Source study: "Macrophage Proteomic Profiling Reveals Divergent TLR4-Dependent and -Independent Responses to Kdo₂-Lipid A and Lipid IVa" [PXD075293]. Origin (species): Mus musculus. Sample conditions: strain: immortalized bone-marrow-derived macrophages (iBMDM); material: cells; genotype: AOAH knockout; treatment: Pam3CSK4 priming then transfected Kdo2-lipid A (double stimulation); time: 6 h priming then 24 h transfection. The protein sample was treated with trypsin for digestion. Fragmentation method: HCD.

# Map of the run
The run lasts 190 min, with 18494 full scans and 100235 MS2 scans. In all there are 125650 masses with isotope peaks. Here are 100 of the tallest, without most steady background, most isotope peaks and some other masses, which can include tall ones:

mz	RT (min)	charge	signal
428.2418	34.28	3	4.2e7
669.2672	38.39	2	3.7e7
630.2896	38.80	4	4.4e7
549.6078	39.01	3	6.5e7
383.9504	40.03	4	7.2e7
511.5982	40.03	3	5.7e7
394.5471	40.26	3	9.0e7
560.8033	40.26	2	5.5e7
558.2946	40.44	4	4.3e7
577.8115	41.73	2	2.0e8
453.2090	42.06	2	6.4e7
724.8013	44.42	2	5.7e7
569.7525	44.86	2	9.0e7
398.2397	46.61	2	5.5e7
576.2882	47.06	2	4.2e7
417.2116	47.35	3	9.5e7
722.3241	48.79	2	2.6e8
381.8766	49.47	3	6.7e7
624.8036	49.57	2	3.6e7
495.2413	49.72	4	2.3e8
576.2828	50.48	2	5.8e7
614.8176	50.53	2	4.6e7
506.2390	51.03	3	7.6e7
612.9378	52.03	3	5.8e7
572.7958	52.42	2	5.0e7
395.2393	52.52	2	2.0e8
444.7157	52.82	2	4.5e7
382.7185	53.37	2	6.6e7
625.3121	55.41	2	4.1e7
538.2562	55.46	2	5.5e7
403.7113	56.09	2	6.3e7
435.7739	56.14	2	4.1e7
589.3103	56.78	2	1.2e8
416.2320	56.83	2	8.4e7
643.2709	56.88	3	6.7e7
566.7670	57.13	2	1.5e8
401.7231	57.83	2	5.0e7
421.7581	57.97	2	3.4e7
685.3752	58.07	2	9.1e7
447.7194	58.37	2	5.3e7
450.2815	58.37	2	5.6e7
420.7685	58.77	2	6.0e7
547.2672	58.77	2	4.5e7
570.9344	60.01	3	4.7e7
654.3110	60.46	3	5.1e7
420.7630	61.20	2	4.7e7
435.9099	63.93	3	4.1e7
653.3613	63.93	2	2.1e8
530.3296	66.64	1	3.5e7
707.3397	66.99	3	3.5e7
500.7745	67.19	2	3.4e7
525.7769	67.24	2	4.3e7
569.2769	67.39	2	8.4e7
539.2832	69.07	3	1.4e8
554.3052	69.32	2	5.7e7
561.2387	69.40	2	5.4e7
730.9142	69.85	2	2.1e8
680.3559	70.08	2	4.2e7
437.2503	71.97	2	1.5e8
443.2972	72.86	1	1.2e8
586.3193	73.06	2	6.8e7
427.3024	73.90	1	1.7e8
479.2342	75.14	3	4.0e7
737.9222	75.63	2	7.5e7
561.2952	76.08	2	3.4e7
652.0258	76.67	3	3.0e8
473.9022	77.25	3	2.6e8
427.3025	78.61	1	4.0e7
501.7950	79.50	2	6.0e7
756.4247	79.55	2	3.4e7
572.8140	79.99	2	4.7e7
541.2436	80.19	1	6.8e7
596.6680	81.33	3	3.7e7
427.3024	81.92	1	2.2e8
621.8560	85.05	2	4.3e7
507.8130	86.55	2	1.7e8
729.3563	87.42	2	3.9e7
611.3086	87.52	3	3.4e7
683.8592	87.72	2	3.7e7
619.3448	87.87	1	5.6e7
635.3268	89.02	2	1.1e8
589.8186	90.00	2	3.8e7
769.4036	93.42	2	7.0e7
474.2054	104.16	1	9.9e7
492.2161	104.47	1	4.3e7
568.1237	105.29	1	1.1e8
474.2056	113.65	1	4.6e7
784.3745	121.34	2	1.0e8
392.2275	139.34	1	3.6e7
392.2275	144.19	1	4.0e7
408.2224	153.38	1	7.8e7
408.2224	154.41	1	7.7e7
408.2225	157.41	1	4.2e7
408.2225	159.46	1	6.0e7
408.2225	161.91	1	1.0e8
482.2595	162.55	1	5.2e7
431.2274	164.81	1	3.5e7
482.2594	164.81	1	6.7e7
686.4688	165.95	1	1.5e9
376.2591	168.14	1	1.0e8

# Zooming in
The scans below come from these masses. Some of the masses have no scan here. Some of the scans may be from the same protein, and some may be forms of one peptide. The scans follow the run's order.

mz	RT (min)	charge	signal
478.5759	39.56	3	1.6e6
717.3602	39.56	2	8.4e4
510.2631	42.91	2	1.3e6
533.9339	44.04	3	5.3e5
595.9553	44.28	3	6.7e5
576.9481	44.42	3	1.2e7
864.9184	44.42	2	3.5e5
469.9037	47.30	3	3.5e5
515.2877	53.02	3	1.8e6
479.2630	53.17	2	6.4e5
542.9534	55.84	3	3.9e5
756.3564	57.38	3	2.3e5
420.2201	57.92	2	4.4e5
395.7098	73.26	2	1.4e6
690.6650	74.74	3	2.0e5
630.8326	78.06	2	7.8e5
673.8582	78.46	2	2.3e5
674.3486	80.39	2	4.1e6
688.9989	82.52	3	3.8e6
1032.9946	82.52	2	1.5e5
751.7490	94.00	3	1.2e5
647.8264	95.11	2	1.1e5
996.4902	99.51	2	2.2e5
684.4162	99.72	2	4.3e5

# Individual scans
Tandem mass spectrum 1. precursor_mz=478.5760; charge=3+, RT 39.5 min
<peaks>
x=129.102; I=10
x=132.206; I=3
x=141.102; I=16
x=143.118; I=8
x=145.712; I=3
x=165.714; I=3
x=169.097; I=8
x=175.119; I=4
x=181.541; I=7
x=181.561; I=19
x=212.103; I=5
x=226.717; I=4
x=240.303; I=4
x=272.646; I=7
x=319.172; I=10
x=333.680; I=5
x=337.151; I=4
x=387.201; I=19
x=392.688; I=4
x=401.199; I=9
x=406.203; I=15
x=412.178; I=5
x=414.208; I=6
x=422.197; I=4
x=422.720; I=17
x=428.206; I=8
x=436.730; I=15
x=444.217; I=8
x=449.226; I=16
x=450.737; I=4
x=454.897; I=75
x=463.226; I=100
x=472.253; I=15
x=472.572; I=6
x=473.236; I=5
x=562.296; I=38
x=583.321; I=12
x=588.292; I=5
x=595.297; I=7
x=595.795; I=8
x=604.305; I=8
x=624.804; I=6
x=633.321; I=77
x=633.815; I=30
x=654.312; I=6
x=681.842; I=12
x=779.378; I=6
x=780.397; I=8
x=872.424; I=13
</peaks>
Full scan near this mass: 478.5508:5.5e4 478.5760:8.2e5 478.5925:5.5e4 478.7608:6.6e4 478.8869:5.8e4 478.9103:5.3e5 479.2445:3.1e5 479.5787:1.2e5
Assigned peaks:
175.119  y1
319.172  y3
406.203  y4
463.226  y5
562.296  y6
633.321  y7
780.397  y8
681.842  y13^2+
454.897  y13^3+
169.097  b2
412.178  b4
654.312  b6
401.199  b7^2+
872.424  b8
272.646  y6-18^2+
624.804  y12-17^2+
392.688  b7-17^2+
428.206  b8-17^2+
141.102  a2
472.572  prec-18^3+
212.103  internal-PN
Proposed sequence: APNENKFAVGSGSR (0.99)

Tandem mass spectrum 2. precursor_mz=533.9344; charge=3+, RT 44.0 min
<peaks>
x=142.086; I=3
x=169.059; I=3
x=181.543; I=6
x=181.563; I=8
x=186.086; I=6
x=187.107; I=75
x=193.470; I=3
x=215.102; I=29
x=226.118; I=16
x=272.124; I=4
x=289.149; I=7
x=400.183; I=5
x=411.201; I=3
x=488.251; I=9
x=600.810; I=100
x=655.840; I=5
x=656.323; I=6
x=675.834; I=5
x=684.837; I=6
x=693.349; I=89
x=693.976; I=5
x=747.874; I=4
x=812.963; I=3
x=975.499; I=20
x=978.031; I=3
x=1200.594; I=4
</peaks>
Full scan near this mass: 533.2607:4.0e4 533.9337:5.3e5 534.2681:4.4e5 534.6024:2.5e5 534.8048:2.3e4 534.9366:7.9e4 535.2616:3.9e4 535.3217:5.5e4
Assigned peaks:
975.499  y8
488.251  y8^2+
600.810  y10^2+
693.349  y12^2+
215.102  b2
272.124  b3
400.183  b4
656.323  y11-17^2+
684.837  y12-17^2+
187.107  a2
186.086  internal-GQ
226.118  internal-QP
411.201  internal-GQPQ
Proposed sequence: DVGQPQPGRENFQK (0.85)

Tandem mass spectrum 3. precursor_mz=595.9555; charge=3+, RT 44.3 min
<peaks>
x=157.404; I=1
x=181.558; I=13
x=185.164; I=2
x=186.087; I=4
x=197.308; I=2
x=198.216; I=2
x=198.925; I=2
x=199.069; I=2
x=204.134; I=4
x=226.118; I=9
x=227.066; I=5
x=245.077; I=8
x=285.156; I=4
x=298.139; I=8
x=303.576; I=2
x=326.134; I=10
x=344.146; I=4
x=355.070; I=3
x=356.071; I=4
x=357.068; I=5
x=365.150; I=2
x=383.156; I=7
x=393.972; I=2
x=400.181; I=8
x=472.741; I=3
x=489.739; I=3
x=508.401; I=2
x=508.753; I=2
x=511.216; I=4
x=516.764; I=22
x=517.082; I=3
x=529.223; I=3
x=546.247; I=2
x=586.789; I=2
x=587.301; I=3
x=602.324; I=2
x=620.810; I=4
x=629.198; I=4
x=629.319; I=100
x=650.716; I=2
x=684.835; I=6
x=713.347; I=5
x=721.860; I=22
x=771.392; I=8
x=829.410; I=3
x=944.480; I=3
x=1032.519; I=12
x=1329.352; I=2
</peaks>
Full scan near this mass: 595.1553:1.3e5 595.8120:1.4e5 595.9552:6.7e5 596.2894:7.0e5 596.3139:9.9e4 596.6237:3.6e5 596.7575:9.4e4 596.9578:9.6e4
Assigned peaks:
204.134  y1
1032.519  y8
516.764  y8^2+
629.319  y10^2+
721.860  y12^2+
771.392  y13^2+
245.077  b2
344.146  b3
529.223  b5
620.810  y10-17^2+
684.835  y11-17^2+
713.347  y12-17^2+
227.066  b2-18
326.134  b3-18
383.156  b4-18
511.216  b5-18
186.087  internal-GQ
226.118  internal-QP
285.156  internal-VGQ
400.181  internal-DVGQ
Proposed sequence: EDVGQPQPGRENFQK[Carbamidomethyl] (0.35)

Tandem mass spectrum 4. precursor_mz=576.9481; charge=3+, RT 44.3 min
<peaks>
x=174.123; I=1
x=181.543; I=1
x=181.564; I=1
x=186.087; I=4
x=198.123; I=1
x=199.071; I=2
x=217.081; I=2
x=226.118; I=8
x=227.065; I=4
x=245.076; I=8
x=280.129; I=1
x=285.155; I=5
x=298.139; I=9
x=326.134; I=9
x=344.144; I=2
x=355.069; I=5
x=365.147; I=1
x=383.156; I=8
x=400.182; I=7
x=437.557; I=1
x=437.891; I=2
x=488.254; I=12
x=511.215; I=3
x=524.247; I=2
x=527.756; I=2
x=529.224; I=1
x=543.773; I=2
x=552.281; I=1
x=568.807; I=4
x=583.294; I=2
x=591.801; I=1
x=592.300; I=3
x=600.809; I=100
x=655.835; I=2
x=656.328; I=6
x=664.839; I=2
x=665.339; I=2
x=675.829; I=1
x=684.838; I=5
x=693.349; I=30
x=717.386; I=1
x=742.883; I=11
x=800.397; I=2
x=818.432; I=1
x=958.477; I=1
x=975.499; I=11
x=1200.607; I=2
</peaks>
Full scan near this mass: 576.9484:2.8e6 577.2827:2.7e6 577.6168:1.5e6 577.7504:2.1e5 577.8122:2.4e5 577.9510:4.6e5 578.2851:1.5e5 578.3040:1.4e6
Against scan 2, this peptide measures about 129.04 Da heavier. Recurring here: scan 2's y8, y8^2+, y10^2+ and y12^2+. Moved by the same mass: that scan's b2 to 344.144 (b3 here), b4 to 529.224 (b5 here).
Assigned peaks:
975.499  y8
488.254  y8^2+
552.281  y9^2+
1200.607  y10
600.809  y10^2+
664.839  y11^2+
693.349  y12^2+
742.883  y13^2+
800.397  y14^2+
245.076  b2
344.144  b3
529.224  b5
958.477  y8-17
543.773  y9-17^2+
591.801  y10-18^2+
592.300  y10-17^2+
655.835  y11-18^2+
656.328  y11-17^2+
684.838  y12-17^2+
227.065  b2-18
326.134  b3-18
383.156  b4-18
511.215  b5-18
524.247  b10-17^2+
217.081  a2
186.087  internal-GQ
198.123  internal-QP-28
226.118  internal-QP
285.155  internal-VGQ
400.182  internal-DVGQ
665.339  internal-PQPGRE
Proposed sequence: EDVGQPQPGRENFQK (0.99)

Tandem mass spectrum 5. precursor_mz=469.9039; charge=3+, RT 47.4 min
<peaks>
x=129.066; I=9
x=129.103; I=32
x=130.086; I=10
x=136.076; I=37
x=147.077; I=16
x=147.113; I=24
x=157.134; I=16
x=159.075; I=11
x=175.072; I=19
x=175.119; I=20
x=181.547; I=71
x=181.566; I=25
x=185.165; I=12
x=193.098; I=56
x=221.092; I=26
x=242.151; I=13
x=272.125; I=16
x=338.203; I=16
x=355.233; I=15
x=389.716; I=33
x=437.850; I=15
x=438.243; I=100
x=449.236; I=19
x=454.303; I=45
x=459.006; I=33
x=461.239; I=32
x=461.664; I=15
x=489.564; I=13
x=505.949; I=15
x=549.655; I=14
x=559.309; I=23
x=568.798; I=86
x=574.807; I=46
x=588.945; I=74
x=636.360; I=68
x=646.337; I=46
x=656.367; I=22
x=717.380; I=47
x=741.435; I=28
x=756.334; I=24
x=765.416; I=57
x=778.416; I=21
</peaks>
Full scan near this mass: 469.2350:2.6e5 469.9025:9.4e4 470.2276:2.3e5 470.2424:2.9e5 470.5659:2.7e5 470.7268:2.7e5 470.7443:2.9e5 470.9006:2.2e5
Assigned peaks:
175.119  y1
242.151  b2
355.233  b3
778.416  b7
389.716  b7^2+
438.243  b8^2+
338.203  b3-17
Proposed sequence: IQIQHASPENDR (0.90)

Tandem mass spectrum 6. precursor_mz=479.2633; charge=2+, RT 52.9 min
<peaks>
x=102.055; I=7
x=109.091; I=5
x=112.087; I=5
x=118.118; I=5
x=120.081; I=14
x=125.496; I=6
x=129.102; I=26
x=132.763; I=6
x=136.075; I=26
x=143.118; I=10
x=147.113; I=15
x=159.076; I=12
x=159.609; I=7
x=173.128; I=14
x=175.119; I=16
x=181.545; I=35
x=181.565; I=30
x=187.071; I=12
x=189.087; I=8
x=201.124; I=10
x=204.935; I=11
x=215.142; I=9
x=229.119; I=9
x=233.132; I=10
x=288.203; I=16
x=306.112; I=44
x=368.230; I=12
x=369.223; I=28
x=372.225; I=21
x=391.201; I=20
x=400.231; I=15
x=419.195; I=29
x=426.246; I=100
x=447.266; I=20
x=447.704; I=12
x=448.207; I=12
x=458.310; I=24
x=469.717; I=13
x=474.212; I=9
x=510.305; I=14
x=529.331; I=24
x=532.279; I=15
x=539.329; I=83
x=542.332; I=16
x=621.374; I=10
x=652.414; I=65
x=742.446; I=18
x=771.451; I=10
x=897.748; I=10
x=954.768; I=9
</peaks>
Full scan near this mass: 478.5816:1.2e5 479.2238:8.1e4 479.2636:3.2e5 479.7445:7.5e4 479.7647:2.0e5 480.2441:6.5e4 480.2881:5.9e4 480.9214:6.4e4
Assigned peaks:
175.119  y1
369.223  y3
426.246  y4
539.329  y5
652.414  y6
400.231  y7^2+
159.076  b2
306.112  b3
419.195  b4
532.279  b5
368.230  y7-64^2+
391.201  a4
447.266  prec-64^2+
112.087  imm R-17
Proposed sequence: TGM[Oxidation]IIGPPR (0.99)

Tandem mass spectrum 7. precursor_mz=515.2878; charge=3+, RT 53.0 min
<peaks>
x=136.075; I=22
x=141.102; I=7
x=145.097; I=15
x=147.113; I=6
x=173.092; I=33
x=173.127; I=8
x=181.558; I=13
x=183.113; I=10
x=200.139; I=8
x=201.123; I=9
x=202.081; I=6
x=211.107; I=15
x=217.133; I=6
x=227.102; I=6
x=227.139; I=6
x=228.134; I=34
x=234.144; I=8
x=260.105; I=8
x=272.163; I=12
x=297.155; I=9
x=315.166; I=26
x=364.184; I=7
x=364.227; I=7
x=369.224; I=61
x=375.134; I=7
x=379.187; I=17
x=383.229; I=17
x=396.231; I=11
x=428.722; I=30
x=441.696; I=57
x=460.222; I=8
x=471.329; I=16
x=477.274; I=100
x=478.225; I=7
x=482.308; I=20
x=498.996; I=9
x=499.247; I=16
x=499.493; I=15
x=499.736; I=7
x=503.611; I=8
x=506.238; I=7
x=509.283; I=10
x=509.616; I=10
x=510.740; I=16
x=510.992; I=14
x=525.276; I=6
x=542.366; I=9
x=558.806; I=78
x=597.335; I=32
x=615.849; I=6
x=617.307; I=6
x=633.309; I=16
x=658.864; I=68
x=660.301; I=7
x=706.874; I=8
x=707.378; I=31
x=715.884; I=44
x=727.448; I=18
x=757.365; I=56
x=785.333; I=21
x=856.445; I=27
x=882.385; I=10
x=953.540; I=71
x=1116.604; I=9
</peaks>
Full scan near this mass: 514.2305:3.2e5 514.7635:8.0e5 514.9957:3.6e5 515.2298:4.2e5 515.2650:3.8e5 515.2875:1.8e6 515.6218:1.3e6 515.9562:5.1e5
Assigned peaks:
147.113  y1
471.329  y4
542.366  y5
727.448  y7
364.227  y7^2+
953.540  y9
477.274  y9^2+
1116.604  y10
558.806  y10^2+
658.864  y12^2+
715.884  y13^2+
228.134  b2
315.166  b3
706.874  y13-18^2+
707.378  y13-17^2+
211.107  b2-17
297.155  b3-18
200.139  a2
509.283  prec-18^3+
509.616  prec-17^3+
173.127  internal-SL-28
183.113  internal-SL-18
201.123  internal-SL
202.081  internal-NS
227.102  internal-PE
364.184  internal-SLY
136.075  imm Y
Proposed sequence: INSLYPEGQAPVKK (0.99)

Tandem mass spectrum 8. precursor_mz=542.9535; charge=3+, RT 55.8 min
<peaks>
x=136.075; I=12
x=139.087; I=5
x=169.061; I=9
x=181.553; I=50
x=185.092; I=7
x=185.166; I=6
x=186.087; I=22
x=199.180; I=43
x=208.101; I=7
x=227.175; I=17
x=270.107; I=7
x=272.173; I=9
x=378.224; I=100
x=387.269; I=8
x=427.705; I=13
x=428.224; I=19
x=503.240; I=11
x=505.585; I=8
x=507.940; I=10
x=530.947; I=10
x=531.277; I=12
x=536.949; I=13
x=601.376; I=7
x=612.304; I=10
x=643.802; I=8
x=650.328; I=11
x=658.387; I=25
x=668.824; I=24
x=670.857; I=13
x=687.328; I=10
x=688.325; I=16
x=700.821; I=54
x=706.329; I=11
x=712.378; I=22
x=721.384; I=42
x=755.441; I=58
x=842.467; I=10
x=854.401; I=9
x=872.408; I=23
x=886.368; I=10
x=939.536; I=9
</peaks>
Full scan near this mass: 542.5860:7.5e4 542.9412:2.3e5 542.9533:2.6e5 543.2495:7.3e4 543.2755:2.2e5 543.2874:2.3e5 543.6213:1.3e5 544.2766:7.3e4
Assigned peaks:
387.269  y3
658.387  y6
755.441  y7
378.224  y7^2+
842.467  y8
939.536  y9
670.857  y13^2+
721.384  y14^2+
186.087  b2
688.325  b7
872.408  b9
712.378  y14-18^2+
169.061  b2-17
270.107  b3-17
854.401  b9-18
427.705  b9-18^2+
536.949  prec-18^3+
185.092  internal-PS
Proposed sequence: GQTGKDTPSPGDVVLR (0.99)

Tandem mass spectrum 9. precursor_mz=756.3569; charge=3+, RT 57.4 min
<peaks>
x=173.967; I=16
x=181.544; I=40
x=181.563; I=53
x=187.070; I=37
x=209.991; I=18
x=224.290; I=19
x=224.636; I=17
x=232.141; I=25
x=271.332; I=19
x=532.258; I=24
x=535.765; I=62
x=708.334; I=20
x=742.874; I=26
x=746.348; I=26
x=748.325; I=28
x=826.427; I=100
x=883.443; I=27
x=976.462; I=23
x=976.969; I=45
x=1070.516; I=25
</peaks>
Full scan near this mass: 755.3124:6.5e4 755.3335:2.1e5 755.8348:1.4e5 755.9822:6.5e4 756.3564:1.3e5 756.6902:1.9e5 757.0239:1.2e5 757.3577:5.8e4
Assigned peaks:
232.141  y2
532.258  y5
746.348  y7
1070.516  y10
535.765  y10^2+
826.427  y16^2+
883.443  y17^2+
976.462  y19^2+
187.070  b2
976.969  y19^2+ iso1
Proposed sequence: [Acetyl]-SGEGENPASKPTPVQDVQGDGR (0.90)

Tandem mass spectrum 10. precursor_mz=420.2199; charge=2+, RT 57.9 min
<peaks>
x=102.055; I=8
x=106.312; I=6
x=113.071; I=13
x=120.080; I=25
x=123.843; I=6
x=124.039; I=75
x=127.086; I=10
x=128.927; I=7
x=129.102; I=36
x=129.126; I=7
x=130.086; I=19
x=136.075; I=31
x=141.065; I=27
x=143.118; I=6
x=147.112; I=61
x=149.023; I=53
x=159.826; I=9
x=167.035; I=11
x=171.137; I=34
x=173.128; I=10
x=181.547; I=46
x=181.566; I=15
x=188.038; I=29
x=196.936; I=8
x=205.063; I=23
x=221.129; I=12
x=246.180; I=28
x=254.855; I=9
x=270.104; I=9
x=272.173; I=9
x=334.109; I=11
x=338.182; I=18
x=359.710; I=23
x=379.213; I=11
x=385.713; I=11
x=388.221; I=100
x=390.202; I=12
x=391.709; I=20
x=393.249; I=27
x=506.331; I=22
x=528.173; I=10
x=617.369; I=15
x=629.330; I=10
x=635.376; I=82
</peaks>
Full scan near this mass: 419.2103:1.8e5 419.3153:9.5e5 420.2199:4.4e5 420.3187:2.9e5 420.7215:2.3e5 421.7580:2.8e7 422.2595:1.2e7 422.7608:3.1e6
Assigned peaks:
147.112  y1
246.180  y2
393.249  y3
506.331  y4
635.376  y5
391.709  y6^2+
205.063  b2
334.109  b3
129.102  y1-18
130.086  y1-17
617.369  y5-18
359.710  y6-64^2+
141.065  b2-64
629.330  b6-64
388.221  prec-64^2+
390.202  internal-ELF
102.055  imm E
120.080  imm F
Proposed sequence: GM[Oxidation]ELFVK (0.99)

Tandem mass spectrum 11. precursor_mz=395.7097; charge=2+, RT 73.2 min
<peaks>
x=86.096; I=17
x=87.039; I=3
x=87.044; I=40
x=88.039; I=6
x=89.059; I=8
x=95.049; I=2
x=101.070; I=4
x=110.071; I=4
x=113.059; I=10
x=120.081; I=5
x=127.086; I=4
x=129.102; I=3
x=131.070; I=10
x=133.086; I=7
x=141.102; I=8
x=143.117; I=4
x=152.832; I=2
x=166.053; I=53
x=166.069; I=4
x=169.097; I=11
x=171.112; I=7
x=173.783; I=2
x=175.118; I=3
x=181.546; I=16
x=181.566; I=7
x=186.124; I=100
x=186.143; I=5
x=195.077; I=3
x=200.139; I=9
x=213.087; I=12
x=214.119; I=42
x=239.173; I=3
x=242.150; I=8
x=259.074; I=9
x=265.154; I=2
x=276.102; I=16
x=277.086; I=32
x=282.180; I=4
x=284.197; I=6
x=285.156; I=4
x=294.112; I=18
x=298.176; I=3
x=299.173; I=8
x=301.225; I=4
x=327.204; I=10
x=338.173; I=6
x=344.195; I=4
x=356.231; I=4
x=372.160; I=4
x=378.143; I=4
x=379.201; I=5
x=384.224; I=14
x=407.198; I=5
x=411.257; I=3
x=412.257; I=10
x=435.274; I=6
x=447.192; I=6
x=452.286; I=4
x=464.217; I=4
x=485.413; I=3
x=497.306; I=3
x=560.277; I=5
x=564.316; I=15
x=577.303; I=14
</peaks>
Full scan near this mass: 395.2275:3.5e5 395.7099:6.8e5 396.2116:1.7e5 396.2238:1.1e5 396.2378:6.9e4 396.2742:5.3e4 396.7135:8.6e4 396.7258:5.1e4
Assigned peaks:
166.053  y1
294.112  y2
407.198  y3
464.217  y4
577.303  y5
214.119  b2
327.204  b3
384.224  b4
497.306  b5
276.102  y2-18
277.086  y2-17
447.192  y4-17
560.277  y5-17
186.124  a2
356.231  a4
143.117  internal-IG-28
171.112  internal-IG
242.150  internal-LQ
284.197  internal-IGL
299.173  internal-GLQ
412.257  internal-IGLQ
86.096  imm L/I
101.070  imm Q
Proposed sequence: NVIGLQM[Oxidation] (0.99)

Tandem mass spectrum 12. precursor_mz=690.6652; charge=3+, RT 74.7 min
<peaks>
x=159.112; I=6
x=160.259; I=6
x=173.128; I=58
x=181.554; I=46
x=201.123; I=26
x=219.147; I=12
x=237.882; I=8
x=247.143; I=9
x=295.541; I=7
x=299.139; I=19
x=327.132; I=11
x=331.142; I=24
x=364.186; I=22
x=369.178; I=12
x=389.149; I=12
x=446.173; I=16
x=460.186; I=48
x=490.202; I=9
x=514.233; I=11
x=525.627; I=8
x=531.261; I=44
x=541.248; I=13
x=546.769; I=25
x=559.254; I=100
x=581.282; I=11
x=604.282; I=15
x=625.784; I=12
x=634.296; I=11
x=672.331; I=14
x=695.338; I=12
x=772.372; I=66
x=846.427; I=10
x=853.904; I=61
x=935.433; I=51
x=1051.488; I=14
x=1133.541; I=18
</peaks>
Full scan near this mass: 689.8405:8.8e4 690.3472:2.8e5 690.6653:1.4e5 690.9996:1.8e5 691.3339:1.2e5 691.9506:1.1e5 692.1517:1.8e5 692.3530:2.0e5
Assigned peaks:
634.296  y10^2+
772.372  y12^2+
853.904  y13^2+
935.433  y14^2+
201.123  b2
364.186  b3
625.784  y10-17^2+
173.128  a2
Proposed sequence: SLYYYIQQDTK[Carbamidomethyl]GDYQK (0.20) / SLYYYIQQDTKGD[Carbamidomethyl]YQK (0.10) / SLYYYIQQD[Carbamidomethyl]TKGDYQK (0.05)
These differ only in where the modification sits.

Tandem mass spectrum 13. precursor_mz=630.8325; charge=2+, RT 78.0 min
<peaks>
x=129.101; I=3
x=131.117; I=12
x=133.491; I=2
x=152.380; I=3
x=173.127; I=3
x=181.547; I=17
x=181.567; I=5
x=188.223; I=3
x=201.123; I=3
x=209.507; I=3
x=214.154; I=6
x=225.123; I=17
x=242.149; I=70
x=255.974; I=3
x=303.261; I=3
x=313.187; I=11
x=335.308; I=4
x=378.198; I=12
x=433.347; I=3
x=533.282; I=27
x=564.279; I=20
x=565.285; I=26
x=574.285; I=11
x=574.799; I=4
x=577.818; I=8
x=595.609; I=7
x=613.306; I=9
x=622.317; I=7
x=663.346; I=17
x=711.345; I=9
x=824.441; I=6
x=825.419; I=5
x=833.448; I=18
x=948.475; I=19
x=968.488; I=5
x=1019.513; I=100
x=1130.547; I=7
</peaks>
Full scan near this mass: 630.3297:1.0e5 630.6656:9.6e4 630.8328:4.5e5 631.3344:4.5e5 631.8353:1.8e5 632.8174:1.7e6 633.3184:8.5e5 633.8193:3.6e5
Assigned peaks:
378.198  y4
564.279  y5
663.346  y6
833.448  y8
948.475  y9
1019.513  y10
574.285  y11^2+
242.149  b2
313.187  b3
129.101  y1-18
1130.547  y11-17
565.285  y11-18^2+
225.123  b2-17
214.154  a2
622.317  prec-17^2+
Proposed sequence: IQADGLVWGSSK (0.99)

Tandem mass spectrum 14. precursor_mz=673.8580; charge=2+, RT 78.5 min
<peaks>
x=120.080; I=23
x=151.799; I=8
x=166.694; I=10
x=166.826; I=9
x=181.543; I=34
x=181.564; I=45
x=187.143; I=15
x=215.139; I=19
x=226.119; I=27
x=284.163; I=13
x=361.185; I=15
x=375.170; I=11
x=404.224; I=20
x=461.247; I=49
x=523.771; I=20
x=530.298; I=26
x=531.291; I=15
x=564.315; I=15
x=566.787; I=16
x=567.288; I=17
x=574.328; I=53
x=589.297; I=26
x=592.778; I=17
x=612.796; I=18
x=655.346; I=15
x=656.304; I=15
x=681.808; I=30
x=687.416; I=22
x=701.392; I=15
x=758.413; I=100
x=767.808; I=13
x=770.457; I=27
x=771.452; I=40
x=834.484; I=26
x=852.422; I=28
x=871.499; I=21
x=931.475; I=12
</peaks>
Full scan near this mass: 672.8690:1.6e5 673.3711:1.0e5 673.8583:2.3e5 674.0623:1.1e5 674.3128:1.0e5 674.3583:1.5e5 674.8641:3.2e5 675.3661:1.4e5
Assigned peaks:
361.185  y3
531.291  y5
701.392  y7
758.413  y8
871.499  y9
566.787  y11^2+
215.139  b2
589.297  b5
187.143  a2
375.170  internal-LM[Oxidation]N
567.288  y11^2+ iso1
Proposed sequence: TLM[Oxidation]NLGGLAVARD (0.99)

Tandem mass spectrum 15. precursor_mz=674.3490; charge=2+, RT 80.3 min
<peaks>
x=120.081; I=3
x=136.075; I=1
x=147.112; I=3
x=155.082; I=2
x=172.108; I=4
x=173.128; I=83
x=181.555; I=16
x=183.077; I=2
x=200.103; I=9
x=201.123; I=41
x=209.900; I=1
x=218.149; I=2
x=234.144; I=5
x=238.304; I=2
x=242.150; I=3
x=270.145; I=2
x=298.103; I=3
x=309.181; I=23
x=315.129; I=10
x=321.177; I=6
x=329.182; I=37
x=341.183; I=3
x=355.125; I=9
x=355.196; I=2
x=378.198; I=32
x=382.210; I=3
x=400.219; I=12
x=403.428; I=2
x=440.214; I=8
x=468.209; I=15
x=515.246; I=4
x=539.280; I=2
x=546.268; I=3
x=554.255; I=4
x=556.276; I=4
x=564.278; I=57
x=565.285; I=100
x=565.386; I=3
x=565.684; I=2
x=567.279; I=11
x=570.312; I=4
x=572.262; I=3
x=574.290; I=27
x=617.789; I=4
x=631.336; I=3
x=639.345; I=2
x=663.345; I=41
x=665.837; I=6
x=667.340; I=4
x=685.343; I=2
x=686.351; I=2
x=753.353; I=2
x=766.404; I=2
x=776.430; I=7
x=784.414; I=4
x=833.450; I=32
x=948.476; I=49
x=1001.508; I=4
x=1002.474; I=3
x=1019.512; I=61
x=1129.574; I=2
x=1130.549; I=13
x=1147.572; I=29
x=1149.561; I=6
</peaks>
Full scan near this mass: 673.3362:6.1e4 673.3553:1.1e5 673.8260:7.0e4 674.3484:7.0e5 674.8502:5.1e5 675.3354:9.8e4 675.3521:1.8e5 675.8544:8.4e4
Against scan 13, this peptide measures about 87.03 Da heavier. The peaks in common include scan 13's y4, y5, y6, y8, y9, y10 and y11^2+. Moved by the same mass: that scan's b2 to 329.182 (b3 here), b3 to 400.219 (b4 here).
Assigned peaks:
147.112  y1
234.144  y2
321.177  y3
378.198  y4
564.278  y5
663.345  y6
776.430  y7
833.450  y8
948.476  y9
1019.512  y10
1147.572  y11
574.290  y11^2+
201.123  b2
329.182  b3
400.219  b4
515.246  b5
572.262  b6
784.414  b8
546.268  y5-18
1001.508  y10-18
1130.549  y11-17
565.285  y11-18^2+
382.210  b4-18
554.255  b6-18
667.340  b7-18
766.404  b8-18
173.128  a2
665.837  prec-17^2+
172.108  internal-QA-28
200.103  internal-QA
242.150  internal-IQ
315.129  internal-QAD
Proposed sequence: SIQADGLVWGSSK (0.99)

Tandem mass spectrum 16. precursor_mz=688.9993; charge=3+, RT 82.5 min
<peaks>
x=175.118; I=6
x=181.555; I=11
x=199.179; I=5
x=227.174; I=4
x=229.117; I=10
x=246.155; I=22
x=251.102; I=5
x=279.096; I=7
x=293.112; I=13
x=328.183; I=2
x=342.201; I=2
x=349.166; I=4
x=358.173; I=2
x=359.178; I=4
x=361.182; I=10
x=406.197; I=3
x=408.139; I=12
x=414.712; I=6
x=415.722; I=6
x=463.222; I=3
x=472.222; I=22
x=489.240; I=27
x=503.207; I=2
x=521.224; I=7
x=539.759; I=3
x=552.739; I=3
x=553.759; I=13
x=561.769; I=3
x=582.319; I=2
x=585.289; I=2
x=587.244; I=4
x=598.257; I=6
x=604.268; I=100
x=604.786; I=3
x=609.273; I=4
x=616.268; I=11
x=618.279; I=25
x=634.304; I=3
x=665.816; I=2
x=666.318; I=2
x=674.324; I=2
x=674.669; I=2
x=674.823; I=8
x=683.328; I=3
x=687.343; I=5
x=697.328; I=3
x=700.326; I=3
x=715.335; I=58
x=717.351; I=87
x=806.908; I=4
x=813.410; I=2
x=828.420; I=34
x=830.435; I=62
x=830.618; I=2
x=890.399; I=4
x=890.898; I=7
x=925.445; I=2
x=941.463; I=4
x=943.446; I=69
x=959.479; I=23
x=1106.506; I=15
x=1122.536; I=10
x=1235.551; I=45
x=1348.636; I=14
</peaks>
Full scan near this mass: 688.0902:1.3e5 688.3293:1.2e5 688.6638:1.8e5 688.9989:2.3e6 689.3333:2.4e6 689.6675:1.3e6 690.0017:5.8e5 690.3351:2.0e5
Assigned peaks:
175.118  y1
246.155  y2
361.182  y3
489.240  y4
604.268  y5
717.351  y6
359.178  y6^2+
830.435  y7
415.722  y7^2+
959.479  y8
1122.536  y9
561.769  y9^2+
616.268  b6
715.335  b7
358.173  b7^2+
828.420  b8
414.712  b8^2+
943.446  b9
1106.506  b10
553.759  b10^2+
1235.551  b11
618.279  b11^2+
1348.636  b12
674.823  b12^2+
587.244  y5-17
700.326  y6-17
813.410  y7-17
941.463  y8-18
598.257  b6-18
697.328  b7-18
349.166  b7-18^2+
406.197  b8-17^2+
463.222  b9-18^2+
609.273  b11-18^2+
665.816  b12-18^2+
687.343  a7
683.328  prec-17^3+
199.179  internal-LI-28
227.174  internal-LI
229.117  internal-ID
251.102  internal-DY-28
279.096  internal-DY
293.112  internal-YE
328.183  internal-VID
342.201  internal-LID
408.139  internal-DYE
521.224  internal-IDYE
666.318  b12-18^2+ iso1
Proposed sequence: RAEDGSVIDYELIDQDAR (0.99)

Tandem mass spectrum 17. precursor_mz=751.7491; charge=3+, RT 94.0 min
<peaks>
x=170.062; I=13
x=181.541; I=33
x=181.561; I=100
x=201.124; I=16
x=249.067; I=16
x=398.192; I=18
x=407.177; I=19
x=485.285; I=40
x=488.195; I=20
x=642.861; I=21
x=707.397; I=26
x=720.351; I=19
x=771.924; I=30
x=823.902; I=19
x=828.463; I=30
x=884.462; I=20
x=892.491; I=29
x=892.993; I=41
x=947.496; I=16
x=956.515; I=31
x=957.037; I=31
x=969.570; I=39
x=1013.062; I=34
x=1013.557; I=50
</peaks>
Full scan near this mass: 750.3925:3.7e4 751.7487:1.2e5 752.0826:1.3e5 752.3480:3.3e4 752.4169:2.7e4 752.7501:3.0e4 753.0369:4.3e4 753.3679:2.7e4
Assigned peaks:
969.570  y9
485.285  y9^2+
707.397  y13^2+
771.924  y14^2+
828.463  y15^2+
892.491  y16^2+
956.515  y17^2+
1013.062  y18^2+
201.124  a2
892.993  y16^2+ iso1
1013.557  y18^2+ iso1
Proposed sequence: EVLQQLETQKSPEELAALVK (0.90)

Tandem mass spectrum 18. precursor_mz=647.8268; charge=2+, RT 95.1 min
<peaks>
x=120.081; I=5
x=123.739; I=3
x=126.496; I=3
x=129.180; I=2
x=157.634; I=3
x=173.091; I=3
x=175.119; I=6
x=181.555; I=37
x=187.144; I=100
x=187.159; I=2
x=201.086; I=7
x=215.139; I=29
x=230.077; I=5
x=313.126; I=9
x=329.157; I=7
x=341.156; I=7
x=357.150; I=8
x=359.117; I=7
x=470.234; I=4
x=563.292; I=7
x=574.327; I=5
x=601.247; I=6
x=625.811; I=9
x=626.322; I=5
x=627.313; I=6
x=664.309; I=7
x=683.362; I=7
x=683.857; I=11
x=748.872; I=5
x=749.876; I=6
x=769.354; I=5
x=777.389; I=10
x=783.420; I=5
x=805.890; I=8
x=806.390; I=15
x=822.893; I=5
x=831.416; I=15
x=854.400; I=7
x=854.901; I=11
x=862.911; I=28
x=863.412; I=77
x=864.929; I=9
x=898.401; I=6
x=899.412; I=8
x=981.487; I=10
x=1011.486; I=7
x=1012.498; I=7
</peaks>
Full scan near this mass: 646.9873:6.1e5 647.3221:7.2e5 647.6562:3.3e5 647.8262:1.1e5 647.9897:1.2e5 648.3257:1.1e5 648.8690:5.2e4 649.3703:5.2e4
Assigned peaks:
175.119  y1
664.309  y5
777.389  y6
981.487  y8
201.086  b2
173.091  a2
120.081  imm F
Proposed sequence: AELGFLESC[Carbamidomethyl]LR (0.75)

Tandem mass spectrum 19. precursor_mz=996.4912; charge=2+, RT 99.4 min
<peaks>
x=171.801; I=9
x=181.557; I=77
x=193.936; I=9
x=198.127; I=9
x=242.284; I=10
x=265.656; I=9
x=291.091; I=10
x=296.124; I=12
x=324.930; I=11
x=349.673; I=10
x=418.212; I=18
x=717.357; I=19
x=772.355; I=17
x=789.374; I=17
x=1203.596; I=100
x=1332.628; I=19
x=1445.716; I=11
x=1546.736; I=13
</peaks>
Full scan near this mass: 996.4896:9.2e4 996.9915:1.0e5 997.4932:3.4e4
Assigned peaks:
717.357  y7
1203.596  y11
1332.628  y12
1445.716  y13
1546.736  y14
789.374  b7
772.355  b7-17
Proposed sequence: AM[Oxidation]NLTLEPEIFPAATDSR (0.60)

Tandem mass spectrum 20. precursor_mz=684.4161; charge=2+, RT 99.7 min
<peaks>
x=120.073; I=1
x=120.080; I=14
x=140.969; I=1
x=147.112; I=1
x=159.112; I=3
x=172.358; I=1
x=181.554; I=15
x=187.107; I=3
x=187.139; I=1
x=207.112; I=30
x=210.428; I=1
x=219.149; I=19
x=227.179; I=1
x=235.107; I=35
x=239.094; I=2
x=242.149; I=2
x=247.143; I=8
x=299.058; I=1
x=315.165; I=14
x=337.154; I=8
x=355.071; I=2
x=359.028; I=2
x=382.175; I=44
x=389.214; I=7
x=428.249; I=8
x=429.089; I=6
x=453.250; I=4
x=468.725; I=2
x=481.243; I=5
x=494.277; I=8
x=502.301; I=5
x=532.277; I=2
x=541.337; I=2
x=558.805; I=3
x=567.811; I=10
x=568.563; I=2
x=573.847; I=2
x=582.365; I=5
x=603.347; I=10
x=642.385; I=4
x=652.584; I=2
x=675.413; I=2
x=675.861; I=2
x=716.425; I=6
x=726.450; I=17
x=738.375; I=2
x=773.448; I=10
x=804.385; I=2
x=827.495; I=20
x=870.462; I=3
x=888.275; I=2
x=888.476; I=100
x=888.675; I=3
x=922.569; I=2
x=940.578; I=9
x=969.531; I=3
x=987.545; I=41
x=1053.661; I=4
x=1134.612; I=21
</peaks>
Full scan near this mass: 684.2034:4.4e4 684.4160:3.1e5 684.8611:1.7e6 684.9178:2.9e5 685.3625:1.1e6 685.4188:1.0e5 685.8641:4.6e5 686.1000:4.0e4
Assigned peaks:
147.112  y1
726.450  y7
827.495  y8
940.578  y9
1053.661  y10
187.107  b2
315.165  b3
428.249  b4
541.337  b5
642.385  b6
922.569  y9-18
582.365  y11-18^2+
159.112  a2
675.413  prec-18^2+
Proposed sequence: SVQLLTPANLLAK (0.99)

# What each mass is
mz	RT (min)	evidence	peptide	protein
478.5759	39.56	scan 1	APNENKFAVGSGSR	Arpc1b
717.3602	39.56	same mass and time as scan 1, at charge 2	APNENKFAVGSGSR	Arpc1b
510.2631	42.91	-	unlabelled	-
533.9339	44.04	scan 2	DVGQPQPGRENFQK	Tagln2
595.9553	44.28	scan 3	EDVGQPQPGRENFQK[Carbamidomethyl] (only a guess)	Tagln2, if the peptide is right
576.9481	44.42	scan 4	EDVGQPQPGRENFQK	Tagln2
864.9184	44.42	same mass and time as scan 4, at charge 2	EDVGQPQPGRENFQK	Tagln2
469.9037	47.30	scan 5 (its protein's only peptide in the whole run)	IQIQHASPENDR	Rims1 (rests on one peptide)
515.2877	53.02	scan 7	INSLYPEGQAPVKK	Tagln2
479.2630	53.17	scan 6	TGM[Oxidation]IIGPPR	Ube2v1 (or a close relative)
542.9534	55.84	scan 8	GQTGKDTPSPGDVVLR	Bin2
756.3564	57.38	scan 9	[Acetyl]-SGEGENPASKPTPVQDVQGDGR	Pafah1b3
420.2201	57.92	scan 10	GM[Oxidation]ELFVK	Acy1
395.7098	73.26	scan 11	NVIGLQM[Oxidation]	Tagln2 (or a close relative)
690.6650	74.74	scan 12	SLYYYIQQDTK[Carbamidomethyl]GDYQK (only a guess)	Anxa2, if the peptide is right
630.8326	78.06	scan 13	IQADGLVWGSSK	Eef1b
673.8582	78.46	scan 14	TLM[Oxidation]NLGGLAVARD	Tagln2
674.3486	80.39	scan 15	SIQADGLVWGSSK	Eef1b
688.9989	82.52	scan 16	RAEDGSVIDYELIDQDAR	Anxa2
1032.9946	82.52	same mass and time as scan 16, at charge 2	RAEDGSVIDYELIDQDAR	Anxa2
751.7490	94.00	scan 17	EVLQQLETQKSPEELAALVK	Rabggta
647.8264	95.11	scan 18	AELGFLESC[Carbamidomethyl]LR (uncertain)	Rabggta, if the peptide is right
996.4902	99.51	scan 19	AM[Oxidation]NLTLEPEIFPAATDSR (uncertain)	Acy1, if the peptide is right
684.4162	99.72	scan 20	SVQLLTPANLLAK	Ruvbl1

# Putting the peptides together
- Scans 2, 4, 7, 11 and 14: 5 peptides of Transgelin-2 (Tagln2, Q9WVA4). These scans cover residues 40-54, 66-79, 128-140 and 172-178 of its 199 residues. 1 of the peptides could also come from a close relative. Scan 3 may belong here too.
- Scans 13 and 15: 2 peptides of Elongation factor 1-beta (Eef1b, O70251). These scans cover residues 164-176 of its 225 residues.